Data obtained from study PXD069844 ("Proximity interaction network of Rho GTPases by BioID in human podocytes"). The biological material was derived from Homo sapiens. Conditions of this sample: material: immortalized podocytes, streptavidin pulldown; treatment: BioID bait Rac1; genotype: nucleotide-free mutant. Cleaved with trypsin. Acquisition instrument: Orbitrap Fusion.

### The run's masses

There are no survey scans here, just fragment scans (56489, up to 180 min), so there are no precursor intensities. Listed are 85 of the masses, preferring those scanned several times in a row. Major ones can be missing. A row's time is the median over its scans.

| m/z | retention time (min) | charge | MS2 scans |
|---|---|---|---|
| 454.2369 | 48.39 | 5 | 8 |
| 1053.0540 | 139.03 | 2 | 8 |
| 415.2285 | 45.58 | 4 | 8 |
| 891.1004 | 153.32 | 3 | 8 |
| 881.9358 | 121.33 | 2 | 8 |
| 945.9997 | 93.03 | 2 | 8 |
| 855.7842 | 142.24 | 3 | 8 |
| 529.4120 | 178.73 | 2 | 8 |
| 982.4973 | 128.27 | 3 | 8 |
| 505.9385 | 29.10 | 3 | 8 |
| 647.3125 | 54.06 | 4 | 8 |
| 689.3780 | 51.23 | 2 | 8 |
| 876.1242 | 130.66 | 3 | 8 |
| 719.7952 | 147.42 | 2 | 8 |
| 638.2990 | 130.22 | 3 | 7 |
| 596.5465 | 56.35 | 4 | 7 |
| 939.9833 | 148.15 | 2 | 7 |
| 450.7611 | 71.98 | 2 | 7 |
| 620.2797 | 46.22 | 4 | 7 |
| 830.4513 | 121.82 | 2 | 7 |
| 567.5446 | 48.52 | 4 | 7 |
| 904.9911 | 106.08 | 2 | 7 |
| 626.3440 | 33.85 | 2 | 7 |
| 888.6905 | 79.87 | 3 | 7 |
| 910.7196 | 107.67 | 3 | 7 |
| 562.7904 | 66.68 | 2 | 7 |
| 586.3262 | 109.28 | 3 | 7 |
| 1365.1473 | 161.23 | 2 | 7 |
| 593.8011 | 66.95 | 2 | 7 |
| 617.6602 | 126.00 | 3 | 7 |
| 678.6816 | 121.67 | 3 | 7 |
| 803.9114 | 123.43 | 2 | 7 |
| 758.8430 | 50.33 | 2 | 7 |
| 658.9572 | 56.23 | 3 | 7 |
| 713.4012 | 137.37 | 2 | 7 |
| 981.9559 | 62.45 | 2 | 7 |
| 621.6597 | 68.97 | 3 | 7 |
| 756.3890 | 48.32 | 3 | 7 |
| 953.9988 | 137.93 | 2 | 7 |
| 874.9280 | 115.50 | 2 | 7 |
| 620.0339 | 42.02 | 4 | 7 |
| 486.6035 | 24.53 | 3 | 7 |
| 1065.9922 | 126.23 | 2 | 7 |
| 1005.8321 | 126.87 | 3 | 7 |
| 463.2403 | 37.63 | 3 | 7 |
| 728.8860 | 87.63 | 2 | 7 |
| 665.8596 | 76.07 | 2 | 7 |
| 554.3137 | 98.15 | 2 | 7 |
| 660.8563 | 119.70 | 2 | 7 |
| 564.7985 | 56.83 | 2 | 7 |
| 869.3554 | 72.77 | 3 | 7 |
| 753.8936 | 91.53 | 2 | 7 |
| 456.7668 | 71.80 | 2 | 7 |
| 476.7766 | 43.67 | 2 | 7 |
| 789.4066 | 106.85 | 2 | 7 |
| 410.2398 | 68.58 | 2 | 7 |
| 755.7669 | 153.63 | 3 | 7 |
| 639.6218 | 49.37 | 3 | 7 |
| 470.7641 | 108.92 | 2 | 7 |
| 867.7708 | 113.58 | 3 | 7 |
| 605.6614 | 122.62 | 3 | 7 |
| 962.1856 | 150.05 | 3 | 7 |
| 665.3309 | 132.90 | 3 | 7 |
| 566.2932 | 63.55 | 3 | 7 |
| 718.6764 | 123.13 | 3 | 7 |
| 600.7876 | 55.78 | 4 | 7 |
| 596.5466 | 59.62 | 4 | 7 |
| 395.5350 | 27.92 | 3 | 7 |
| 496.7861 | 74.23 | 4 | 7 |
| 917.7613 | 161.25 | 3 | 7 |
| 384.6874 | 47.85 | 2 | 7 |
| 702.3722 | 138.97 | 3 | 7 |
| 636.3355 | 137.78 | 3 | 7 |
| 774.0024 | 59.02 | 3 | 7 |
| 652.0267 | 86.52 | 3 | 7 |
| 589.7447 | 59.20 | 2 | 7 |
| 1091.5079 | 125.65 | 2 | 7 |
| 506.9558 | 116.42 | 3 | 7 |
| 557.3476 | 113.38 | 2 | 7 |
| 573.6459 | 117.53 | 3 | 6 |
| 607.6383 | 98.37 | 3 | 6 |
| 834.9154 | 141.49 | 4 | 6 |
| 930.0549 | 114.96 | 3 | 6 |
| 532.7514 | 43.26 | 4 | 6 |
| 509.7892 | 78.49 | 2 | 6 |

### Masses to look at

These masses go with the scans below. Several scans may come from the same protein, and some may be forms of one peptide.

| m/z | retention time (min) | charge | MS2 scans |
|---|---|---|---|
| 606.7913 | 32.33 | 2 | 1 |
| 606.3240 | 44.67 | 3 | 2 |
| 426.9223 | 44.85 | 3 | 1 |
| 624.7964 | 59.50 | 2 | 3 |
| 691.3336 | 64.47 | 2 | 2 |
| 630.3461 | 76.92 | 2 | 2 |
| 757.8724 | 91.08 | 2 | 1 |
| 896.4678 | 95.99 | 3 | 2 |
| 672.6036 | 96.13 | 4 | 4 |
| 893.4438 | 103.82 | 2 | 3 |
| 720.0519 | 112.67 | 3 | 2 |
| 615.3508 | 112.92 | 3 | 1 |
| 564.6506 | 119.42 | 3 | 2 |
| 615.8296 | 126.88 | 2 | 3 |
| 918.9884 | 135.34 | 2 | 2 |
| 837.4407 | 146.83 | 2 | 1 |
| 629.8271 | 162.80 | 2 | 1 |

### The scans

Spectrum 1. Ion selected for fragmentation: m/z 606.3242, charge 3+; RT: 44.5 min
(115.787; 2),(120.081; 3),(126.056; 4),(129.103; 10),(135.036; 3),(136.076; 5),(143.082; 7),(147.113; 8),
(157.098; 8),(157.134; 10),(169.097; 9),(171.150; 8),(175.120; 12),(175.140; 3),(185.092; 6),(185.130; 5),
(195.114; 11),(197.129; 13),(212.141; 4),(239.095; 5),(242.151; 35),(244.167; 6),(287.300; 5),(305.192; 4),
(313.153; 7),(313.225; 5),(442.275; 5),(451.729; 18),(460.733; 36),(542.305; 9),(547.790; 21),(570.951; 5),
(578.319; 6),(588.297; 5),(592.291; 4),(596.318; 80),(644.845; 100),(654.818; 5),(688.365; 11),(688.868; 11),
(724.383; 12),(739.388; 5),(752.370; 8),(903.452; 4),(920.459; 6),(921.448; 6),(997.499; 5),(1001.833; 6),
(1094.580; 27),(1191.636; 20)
Identified fragments:
143.082 → b2
169.097 → internal-AP
175.120 → y1
195.114 → internal-PP
242.151 → b3
442.275 → b5
547.790 → y9^2+
596.318 → y10^2+
644.845 → y11^2+
688.365 → y12^2+
688.868 → y12^2+ M+1
724.383 → y5
997.499 → y8
1094.580 → y9
1191.636 → y10
ID: AAVVTSPPPTTAPHK[Carboxymethyl]ER
Probability correct: 0.70
Source protein: Alpha-adducin (ADD1, P35611), if the peptide is right

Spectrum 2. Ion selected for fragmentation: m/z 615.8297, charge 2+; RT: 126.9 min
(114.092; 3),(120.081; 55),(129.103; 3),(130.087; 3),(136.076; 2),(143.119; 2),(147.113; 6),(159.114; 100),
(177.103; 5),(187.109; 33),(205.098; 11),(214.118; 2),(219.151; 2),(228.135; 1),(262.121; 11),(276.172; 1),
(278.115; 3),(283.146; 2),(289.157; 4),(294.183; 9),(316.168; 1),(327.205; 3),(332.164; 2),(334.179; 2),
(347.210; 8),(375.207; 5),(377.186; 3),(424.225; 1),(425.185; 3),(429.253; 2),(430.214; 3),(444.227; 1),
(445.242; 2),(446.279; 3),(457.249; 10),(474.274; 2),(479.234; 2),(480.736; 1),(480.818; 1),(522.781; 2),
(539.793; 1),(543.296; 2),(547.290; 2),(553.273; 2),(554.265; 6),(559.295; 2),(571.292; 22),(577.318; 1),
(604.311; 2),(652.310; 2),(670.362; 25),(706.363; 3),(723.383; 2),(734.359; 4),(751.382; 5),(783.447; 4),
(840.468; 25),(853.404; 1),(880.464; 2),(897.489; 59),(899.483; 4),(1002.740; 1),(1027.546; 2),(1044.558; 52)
Identified fragments:
120.081 → F immonium
129.103 → y1-H2O
130.087 → y1-NH3
136.076 → Y immonium
147.113 → y1
159.114 → a2
177.103 → internal-FG-CO
187.109 → b2
205.098 → internal-FG
214.118 → internal-VN
228.135 → internal-GGL
262.121 → internal-FGG
276.172 → y2-H2O
278.115 → internal-NY
294.183 → y2
316.168 → b3-H2O
327.205 → internal-LVN
334.179 → b3
375.207 → internal-FGGL
377.186 → internal-VNY
425.185 → internal-NYF
430.214 → b5-H2O
457.249 → y3
522.781 → y9^2+
543.296 → b6-H2O
554.265 → y4-NH3
571.292 → y4
670.362 → y5
783.447 → y6
840.468 → y7
880.464 → y8-NH3
897.489 → y8
1044.558 → y9
ID: SVFGGLVNYFK
Probability correct: 0.99
Source protein: Synaptosomal-associated protein 29 (SNAP29, O95721)

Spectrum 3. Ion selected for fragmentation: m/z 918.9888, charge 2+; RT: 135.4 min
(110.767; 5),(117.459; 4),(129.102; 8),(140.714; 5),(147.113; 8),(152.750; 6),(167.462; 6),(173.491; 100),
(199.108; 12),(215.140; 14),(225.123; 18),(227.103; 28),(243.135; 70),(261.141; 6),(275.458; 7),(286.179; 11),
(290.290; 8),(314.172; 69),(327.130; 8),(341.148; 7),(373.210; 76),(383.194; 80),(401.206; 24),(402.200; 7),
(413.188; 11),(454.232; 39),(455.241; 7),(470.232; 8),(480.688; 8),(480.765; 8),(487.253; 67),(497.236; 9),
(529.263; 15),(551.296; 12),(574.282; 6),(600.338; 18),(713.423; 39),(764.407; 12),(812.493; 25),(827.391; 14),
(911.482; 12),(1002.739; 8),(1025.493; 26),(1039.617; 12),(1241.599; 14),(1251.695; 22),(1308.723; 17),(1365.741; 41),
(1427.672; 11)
Identified fragments:
129.102 → y1-H2O
147.113 → y1
199.108 → internal-PE-CO
215.140 → a2
225.123 → b2-H2O
227.103 → internal-PE
243.135 → b2
286.179 → a3
314.172 → b3
327.130 → internal-PDN
341.148 → internal-NPE
373.210 → y3
383.194 → b4-H2O
401.206 → b4
454.232 → b5-H2O
487.253 → y4
529.263 → b6
600.338 → y5
713.423 → y6
812.493 → y7
1025.493 → b11
1039.617 → y9
1251.695 → y11
1308.723 → y12
1365.741 → y13
ID: [Formyl]-TLASAGGPDNLVLLNPEK
Probability correct: 0.85
Source protein: Alpha-adducin (ADD1, P35611)

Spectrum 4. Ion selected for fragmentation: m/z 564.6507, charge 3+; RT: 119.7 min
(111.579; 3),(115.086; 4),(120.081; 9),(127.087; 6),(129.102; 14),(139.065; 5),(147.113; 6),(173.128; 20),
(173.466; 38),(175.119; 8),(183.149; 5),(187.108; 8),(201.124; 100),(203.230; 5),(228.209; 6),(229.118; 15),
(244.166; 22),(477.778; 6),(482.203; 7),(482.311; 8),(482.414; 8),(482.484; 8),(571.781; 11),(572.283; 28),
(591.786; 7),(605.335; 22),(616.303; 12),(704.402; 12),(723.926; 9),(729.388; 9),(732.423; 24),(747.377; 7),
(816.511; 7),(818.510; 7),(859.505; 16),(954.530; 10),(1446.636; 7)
Identified fragments:
129.102 → y1-H2O
147.113 → y1
201.124 → a2
229.118 → b2
244.166 → y2
477.778 → y8^2+
605.335 → y5
704.402 → y6
732.423 → y13^2+
954.530 → y8
ID: DLGPLEIHLVPYTPK
Probability correct: 0.90
Source protein: FYVE, RhoGEF and PH domain-containing protein 6 (FGD6, Q6ZV73)

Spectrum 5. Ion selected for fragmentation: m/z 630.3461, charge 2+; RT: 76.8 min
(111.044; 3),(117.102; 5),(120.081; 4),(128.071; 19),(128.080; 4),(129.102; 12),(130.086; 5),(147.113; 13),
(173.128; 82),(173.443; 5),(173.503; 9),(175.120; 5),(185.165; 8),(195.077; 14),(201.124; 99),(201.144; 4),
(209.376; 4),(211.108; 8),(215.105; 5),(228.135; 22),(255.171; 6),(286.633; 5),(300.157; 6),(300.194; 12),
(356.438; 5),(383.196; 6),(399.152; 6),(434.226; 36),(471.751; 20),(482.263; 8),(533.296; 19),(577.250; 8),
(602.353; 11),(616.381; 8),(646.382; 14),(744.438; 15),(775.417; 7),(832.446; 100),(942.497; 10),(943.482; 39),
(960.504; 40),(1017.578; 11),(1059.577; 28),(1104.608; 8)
Identified fragments:
129.102 → y1-H2O
130.086 → y1-NH3
147.113 → y1
173.128 → a2
201.124 → b2
228.135 → internal-VQ
300.157 → internal-GEL
300.194 → b3
434.226 → y4
471.751 → y9-H2O^2+
533.296 → y5
646.382 → y6
775.417 → y7
832.446 → y8
942.497 → y9-H2O
943.482 → y9-NH3
960.504 → y9
1059.577 → y10
ID: SLVQGELVTAS[Formyl]K
Probability correct: 0.65
Also possible: SLVQGELVT[Formyl]ASK, 0.25
Source protein: Alpha-adducin (ADD1, P35611)

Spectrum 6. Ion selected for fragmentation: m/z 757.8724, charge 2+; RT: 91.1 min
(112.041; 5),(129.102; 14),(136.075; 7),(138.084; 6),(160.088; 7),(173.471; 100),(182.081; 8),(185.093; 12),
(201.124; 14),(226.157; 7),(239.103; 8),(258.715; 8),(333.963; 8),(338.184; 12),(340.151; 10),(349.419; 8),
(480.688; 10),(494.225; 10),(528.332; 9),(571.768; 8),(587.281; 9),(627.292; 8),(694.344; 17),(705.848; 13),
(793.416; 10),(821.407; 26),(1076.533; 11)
Identified fragments:
136.075 → Y immonium
182.081 → y1
239.103 → y2
340.151 → y3
494.225 → b4
694.344 → y7
793.416 → y8
821.407 → b7
1076.533 → b10
ID: KYSDVEVPASVTGY
Probability correct: 0.99
Source protein: Alpha-adducin (ADD1, P35611)

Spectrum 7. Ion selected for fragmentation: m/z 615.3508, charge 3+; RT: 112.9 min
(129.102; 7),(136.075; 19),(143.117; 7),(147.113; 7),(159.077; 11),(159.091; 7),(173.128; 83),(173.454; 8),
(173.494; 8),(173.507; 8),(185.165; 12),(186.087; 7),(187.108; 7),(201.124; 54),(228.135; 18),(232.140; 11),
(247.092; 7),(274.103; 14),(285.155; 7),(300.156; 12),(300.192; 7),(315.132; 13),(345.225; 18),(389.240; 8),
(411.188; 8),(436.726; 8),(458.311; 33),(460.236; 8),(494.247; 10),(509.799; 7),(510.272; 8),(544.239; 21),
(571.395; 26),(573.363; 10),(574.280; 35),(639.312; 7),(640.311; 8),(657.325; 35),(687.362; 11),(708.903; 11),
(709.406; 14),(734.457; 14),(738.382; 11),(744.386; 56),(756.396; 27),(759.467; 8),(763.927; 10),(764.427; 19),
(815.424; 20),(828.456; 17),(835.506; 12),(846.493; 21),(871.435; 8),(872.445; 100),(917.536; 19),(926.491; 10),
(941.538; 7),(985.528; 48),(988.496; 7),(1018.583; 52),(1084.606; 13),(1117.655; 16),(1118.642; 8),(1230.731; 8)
Identified fragments:
129.102 → y1-H2O
147.113 → y1
173.128 → a2
201.124 → b2
285.155 → internal-VQG
300.156 → internal-GEL
300.192 → b3
315.132 → internal-QGE
389.240 → y3
509.799 → y9^2+
573.363 → y5
708.903 → y13^2+
709.406 → y13^2+ M+1
759.467 → y6
763.927 → y14-H2O^2+
764.427 → y14-NH3^2+
846.493 → y7
917.536 → y8
1018.583 → y9
1117.655 → y10
1230.731 → y11
ID: SLVQGELVTASK[Carboxymethyl]AIIEK
Probability correct: 0.75
Source protein: Alpha-adducin (ADD1, P35611), if the peptide is right

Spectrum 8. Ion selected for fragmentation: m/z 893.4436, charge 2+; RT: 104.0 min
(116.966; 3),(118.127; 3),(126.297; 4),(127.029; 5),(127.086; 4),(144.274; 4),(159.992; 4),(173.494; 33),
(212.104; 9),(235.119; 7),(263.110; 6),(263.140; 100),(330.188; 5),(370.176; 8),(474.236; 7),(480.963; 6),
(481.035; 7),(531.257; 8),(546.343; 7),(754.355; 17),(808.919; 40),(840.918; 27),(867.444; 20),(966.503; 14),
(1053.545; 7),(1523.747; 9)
Identified fragments:
212.104 → internal-PN
235.119 → internal-PH
263.140 → y2
474.236 → y4
531.257 → y5
546.343 → internal-PHVIV
754.355 → b6
867.444 → b7
966.503 → b8
1053.545 → b9
1523.747 → b14
ID: EYQPHVIVSTTGPNPF
Probability correct: 0.90
Source protein: Alpha-adducin (ADD1, P35611)

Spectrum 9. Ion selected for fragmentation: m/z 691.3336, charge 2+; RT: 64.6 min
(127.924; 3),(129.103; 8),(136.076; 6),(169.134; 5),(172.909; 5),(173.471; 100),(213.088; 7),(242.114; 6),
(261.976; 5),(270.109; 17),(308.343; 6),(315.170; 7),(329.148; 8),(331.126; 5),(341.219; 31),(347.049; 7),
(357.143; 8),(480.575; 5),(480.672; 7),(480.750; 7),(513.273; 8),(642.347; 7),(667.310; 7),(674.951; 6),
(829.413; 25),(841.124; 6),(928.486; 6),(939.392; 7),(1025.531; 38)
Identified fragments:
129.103 → y1-H2O
213.088 → b2
242.114 → a3
270.109 → b3
329.148 → a4
341.219 → y3
357.143 → b4
513.273 → y11^2+
829.413 → y9
928.486 → y10
1025.531 → y11
ID: [Formyl]-SPGSPVGEGTGSPPK
Probability correct: 0.35
Also possible: S[Formyl]PGSPVGEGTGSPPK, 0.05
Source protein: Alpha-adducin (ADD1, P35611), if the peptide is right

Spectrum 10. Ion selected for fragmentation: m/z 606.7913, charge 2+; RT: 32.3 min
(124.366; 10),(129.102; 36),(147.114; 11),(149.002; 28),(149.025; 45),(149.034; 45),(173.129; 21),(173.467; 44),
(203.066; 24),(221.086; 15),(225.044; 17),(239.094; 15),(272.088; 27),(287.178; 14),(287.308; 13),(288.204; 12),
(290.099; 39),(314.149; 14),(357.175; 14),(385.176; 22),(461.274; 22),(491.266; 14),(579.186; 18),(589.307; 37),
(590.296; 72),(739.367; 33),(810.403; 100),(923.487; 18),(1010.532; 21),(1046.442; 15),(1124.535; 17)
Identified fragments:
129.102 → y1-H2O
147.114 → y1
203.066 → b2
272.088 → b3-H2O
290.099 → b3
385.176 → b4-H2O
461.274 → y4
739.367 → y6
810.403 → y7
923.487 → y8
ID: SDSIAYDKGEK
Probability correct: 0.99
Source protein: Alpha-adducin (ADD1, P35611)

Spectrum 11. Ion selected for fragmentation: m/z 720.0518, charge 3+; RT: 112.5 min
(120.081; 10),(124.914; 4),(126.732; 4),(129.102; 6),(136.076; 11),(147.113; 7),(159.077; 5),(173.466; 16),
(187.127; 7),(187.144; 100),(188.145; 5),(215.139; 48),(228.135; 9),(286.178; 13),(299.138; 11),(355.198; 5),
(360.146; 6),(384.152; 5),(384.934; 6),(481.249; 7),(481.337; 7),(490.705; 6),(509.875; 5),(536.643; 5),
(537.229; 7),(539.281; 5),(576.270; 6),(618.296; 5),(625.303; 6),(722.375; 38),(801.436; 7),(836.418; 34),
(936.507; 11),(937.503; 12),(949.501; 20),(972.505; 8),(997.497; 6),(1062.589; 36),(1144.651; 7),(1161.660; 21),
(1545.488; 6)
Identified fragments:
129.102 → y1-H2O
136.076 → Y immonium
147.113 → y1
159.077 → internal-AS
187.144 → a2
215.139 → b2
228.135 → internal-NL
286.178 → b3
355.198 → b4-H2O
384.152 → internal-GPDN
539.281 → internal-PDNLV
576.270 → internal-PEK[Carboxymethyl]Y
722.375 → y5
836.418 → y6
949.501 → y7
972.505 → y18^2+
997.497 → b11
1062.589 → y8
1161.660 → y9
ID: TLASAGGPDNLVLLNPEK[Carboxymethyl]YK
Probability correct: 0.35
Source protein: Alpha-adducin (ADD1, P35611), if the peptide is right

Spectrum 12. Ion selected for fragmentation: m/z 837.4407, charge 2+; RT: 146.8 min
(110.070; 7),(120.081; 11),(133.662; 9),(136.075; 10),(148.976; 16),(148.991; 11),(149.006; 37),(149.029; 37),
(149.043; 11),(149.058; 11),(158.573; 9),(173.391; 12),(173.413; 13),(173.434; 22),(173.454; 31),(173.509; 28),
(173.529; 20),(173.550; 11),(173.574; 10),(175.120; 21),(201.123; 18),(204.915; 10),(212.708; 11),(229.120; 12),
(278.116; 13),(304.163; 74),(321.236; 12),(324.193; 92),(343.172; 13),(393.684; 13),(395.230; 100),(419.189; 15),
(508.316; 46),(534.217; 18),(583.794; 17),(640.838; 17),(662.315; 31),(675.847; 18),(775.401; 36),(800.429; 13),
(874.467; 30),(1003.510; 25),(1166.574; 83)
Identified fragments:
136.075 → Y immonium
175.120 → y1
201.123 → internal-EV-CO
229.120 → internal-EV
304.163 → y2
324.193 → b3
395.230 → b4
419.189 → y3
508.316 → b5
534.217 → y4
583.794 → y9^2+
662.315 → y5
675.847 → y11^2+
775.401 → y6
800.429 → b7
874.467 → y7
1003.510 → y8
1166.574 → y9
ID: [Gln->pyro-Glu]-QLVAIYEVLKDDER
Probability correct: 0.99
Source protein: DnaJ homolog subfamily C member 1 (DNAJC1, Q96KC8)

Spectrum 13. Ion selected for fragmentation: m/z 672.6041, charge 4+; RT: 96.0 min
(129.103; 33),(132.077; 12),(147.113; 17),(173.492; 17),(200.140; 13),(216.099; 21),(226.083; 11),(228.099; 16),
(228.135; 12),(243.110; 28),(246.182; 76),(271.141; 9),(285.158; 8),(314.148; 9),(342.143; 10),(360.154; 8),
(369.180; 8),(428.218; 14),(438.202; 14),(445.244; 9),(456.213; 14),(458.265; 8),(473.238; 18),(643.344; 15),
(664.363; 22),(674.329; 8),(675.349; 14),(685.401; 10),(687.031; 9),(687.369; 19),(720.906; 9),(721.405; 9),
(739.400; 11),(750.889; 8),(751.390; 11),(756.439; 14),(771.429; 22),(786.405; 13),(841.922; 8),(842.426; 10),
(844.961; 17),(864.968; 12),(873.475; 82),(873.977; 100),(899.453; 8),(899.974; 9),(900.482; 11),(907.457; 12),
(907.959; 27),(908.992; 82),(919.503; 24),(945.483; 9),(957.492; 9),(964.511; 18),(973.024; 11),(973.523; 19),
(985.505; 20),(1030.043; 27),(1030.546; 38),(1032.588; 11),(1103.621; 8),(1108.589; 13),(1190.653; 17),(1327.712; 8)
Identified fragments:
129.103 → y1-H2O
147.113 → y1
200.140 → internal-NL-CO
216.099 → internal-TN
228.099 → b3-H2O
228.135 → internal-NL
243.110 → internal-NQ
246.182 → y2
271.141 → internal-GVN
285.158 → internal-NLG
314.148 → internal-NQA
342.143 → b4-H2O
360.154 → b4
445.244 → a5
456.213 → b5-NH3
458.265 → y4
473.238 → b5
664.363 → y12^2+
685.401 → y6
687.031 → y19^3+
687.369 → y19^3+ M+1
720.906 → y13^2+
721.405 → y13^2+ M+1
756.439 → y7
771.429 → y14^2+
844.961 → y15^2+
864.968 → y16-NH3^2+
873.475 → y16^2+
873.977 → y16^2+ M+1
900.482 → y17-NH3^2+
908.992 → y17^2+
919.503 → y8
957.492 → b19-H2O^2+
964.511 → y18-NH3^2+
973.024 → y18^2+
973.523 → y18^2+ M+1
1030.043 → y19^2+
1030.546 → y19^2+ M+1
1032.588 → y9
1103.621 → y10
1190.653 → y11
1327.712 → y12
ID: GSTNLGVNQAGFTLHSAIYAARPDVK
Probability correct: 0.99
Source protein: Alpha-adducin (ADD1, P35611)

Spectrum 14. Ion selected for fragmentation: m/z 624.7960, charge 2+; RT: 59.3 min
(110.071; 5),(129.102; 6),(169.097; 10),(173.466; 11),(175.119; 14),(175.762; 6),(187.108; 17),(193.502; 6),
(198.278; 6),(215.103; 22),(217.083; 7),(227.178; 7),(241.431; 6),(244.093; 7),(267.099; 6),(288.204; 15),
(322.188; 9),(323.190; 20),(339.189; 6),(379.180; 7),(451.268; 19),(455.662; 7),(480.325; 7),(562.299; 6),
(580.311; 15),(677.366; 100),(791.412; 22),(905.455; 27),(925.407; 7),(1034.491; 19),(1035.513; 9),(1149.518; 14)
Identified fragments:
175.119 → y1
187.108 → a2
215.103 → b2
244.093 → internal-EN
288.204 → y2
339.189 → y5^2+
451.268 → y3
562.299 → y4-H2O
580.311 → y4
677.366 → y5
791.412 → y6
905.455 → y7
1034.491 → y8
1149.518 → y9
ID: VDENNPEYLR
Probability correct: 0.99
Source protein: Alpha-adducin (ADD1, P35611)

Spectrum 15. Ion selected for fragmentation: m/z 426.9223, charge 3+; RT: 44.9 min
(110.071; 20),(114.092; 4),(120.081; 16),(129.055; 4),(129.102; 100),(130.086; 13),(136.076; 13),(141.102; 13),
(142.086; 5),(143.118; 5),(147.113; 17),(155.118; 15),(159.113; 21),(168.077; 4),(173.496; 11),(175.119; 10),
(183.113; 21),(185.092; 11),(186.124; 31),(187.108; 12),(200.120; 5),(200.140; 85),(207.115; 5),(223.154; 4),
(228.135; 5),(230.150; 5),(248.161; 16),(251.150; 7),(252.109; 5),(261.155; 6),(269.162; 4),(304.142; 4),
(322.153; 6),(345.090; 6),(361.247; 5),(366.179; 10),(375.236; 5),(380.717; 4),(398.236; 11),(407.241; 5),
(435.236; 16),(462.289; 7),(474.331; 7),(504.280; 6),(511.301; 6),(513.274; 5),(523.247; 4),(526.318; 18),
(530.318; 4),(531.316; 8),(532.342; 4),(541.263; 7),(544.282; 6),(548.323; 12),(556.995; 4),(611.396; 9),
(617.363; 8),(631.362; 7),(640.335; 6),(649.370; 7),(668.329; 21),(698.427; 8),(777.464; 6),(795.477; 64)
Identified fragments:
110.071 → H immonium
129.102 → y1-H2O
130.086 → y1-NH3
147.113 → y1
200.140 → a2
228.135 → b2
230.150 → y2-H2O
248.161 → y2
304.142 → internal-PSH-H2O
322.153 → internal-PSH
361.247 → y3
398.236 → y7^2+
435.236 → internal-PSHL
462.289 → y8^2+
474.331 → y4
526.318 → y10^2+
548.323 → internal-PSHLL
611.396 → y5
649.370 → internal-PSHLLT
698.427 → y6
777.464 → y7-H2O
795.477 → y7
ID: NIAGKPSHLLTK
Probability correct: 0.99
Source protein: Isoform RMO1ab of Ras-associated and pleckstrin homology domains-containing protein 1 (RAPH1, Q70E73-6) (or a close relative)

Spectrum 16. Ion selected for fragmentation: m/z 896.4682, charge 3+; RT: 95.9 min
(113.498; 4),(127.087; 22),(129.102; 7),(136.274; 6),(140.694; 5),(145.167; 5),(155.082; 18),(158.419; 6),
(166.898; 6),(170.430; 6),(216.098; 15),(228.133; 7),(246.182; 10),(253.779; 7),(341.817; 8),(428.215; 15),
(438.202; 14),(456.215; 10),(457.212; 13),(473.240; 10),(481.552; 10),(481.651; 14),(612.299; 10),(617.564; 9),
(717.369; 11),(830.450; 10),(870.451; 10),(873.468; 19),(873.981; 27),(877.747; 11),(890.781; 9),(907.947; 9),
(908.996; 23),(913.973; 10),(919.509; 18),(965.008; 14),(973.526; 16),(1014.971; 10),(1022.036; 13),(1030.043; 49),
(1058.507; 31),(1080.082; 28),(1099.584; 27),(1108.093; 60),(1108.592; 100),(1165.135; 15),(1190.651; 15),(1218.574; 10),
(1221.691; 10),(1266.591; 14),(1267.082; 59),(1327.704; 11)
The same neutral mass as scan 13, at another charge and at about the same time. The peaks in common include that scan's b5, y2, y8, y11, y12, y16^2+, y17^2+ and y19^2+.
Identified fragments:
129.102 → y1-H2O
246.182 → y2
456.215 → b5-NH3
473.240 → b5
612.299 → b7-NH3
873.468 → y16^2+
890.781 → p-NH3^3+
908.996 → y17^2+
919.509 → y8
1030.043 → y19^2+
1099.584 → y21-NH3^2+
1108.093 → y21^2+
1108.592 → y21^2+ M+1
1190.651 → y11
1327.704 → y12
ID: GSTNLGVNQAGFTLHSAIYAARPDVK
Probability correct: 0.90
Source protein: Alpha-adducin (ADD1, P35611)

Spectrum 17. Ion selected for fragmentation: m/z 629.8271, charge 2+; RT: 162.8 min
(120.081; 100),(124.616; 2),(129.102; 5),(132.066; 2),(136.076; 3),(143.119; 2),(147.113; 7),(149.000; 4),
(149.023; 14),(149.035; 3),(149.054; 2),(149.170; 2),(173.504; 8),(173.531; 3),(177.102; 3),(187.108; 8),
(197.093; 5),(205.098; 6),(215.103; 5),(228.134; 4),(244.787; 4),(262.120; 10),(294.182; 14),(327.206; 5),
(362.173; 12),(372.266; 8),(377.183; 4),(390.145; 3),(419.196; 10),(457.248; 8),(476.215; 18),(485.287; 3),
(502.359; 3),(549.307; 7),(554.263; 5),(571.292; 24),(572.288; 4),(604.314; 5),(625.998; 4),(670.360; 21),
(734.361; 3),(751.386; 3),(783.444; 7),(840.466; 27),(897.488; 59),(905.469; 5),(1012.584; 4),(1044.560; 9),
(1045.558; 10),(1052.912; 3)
Compared with scan 2, the neutral mass is about 27.99 Da heavier. Shared peaks include that scan's y2, y3, y4, y5, y6, y7, y8 and y9. Shifted by that mass: that scan's b2 to 215.103, b3 to 362.173.
Identified fragments:
120.081 → F immonium
129.102 → y1-H2O
136.076 → Y immonium
147.113 → y1
177.102 → internal-FG-CO
187.108 → a2
197.093 → b2-H2O
205.098 → internal-FG
215.103 → b2
228.134 → internal-GGL
262.120 → internal-FGG
294.182 → y2
327.206 → internal-LVN
362.173 → b3
377.183 → internal-VNY
419.196 → b4
457.248 → y3
476.215 → b5
554.263 → y4-NH3
571.292 → y4
670.360 → y5
783.444 → y6
840.466 → y7
897.488 → y8
1044.560 → y9
1045.558 → y9 M+1
ID: [Formyl]-SVFGGLVNYFK
Probability correct: 0.85
Source protein: Synaptosomal-associated protein 29 (SNAP29, O95721)

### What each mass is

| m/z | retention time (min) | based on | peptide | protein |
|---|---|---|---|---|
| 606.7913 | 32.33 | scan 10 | SDSIAYDKGEK | ADD1 |
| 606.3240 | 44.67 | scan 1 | AAVVTSPPPTTAPHK[Carboxymethyl]ER (uncertain) | ADD1, if the peptide is right |
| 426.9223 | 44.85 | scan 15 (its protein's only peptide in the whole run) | NIAGKPSHLLTK | RAPH1 (or a close relative) (rests on one peptide) |
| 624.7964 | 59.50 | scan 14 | VDENNPEYLR | ADD1 |
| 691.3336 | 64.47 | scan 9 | [Formyl]-SPGSPVGEGTGSPPK (only a guess) | ADD1, if the peptide is right |
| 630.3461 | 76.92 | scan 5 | SLVQGELVTAS[Formyl]K (site uncertain) | ADD1 |
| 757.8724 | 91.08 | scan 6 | KYSDVEVPASVTGY | ADD1 |
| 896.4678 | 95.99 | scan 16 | GSTNLGVNQAGFTLHSAIYAARPDVK | ADD1 |
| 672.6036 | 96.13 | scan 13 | GSTNLGVNQAGFTLHSAIYAARPDVK | ADD1 |
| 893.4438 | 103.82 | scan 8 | EYQPHVIVSTTGPNPF | ADD1 |
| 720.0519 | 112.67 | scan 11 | TLASAGGPDNLVLLNPEK[Carboxymethyl]YK (only a guess) | ADD1, if the peptide is right |
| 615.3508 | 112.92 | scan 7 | SLVQGELVTASK[Carboxymethyl]AIIEK (uncertain) | ADD1, if the peptide is right |
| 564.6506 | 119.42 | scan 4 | DLGPLEIHLVPYTPK | FGD6 |
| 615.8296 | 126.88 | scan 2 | SVFGGLVNYFK | SNAP29 |
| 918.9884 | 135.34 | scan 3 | [Formyl]-TLASAGGPDNLVLLNPEK | ADD1 |
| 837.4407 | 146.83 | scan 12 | [Gln->pyro-Glu]-QLVAIYEVLKDDER | DNAJC1 |
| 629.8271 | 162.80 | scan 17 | [Formyl]-SVFGGLVNYFK | SNAP29 |

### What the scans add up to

- Scans 3, 5, 6, 8, 10, 13, 14 and 16: 7 peptides of Alpha-adducin (ADD1, P35611). These scans cover residues 28-37, 133-143, 210-235, 331-348, 406-419, 532-543 and 549-564 of its 737 residues. Scans 1, 7, 9 and 11 may belong here too.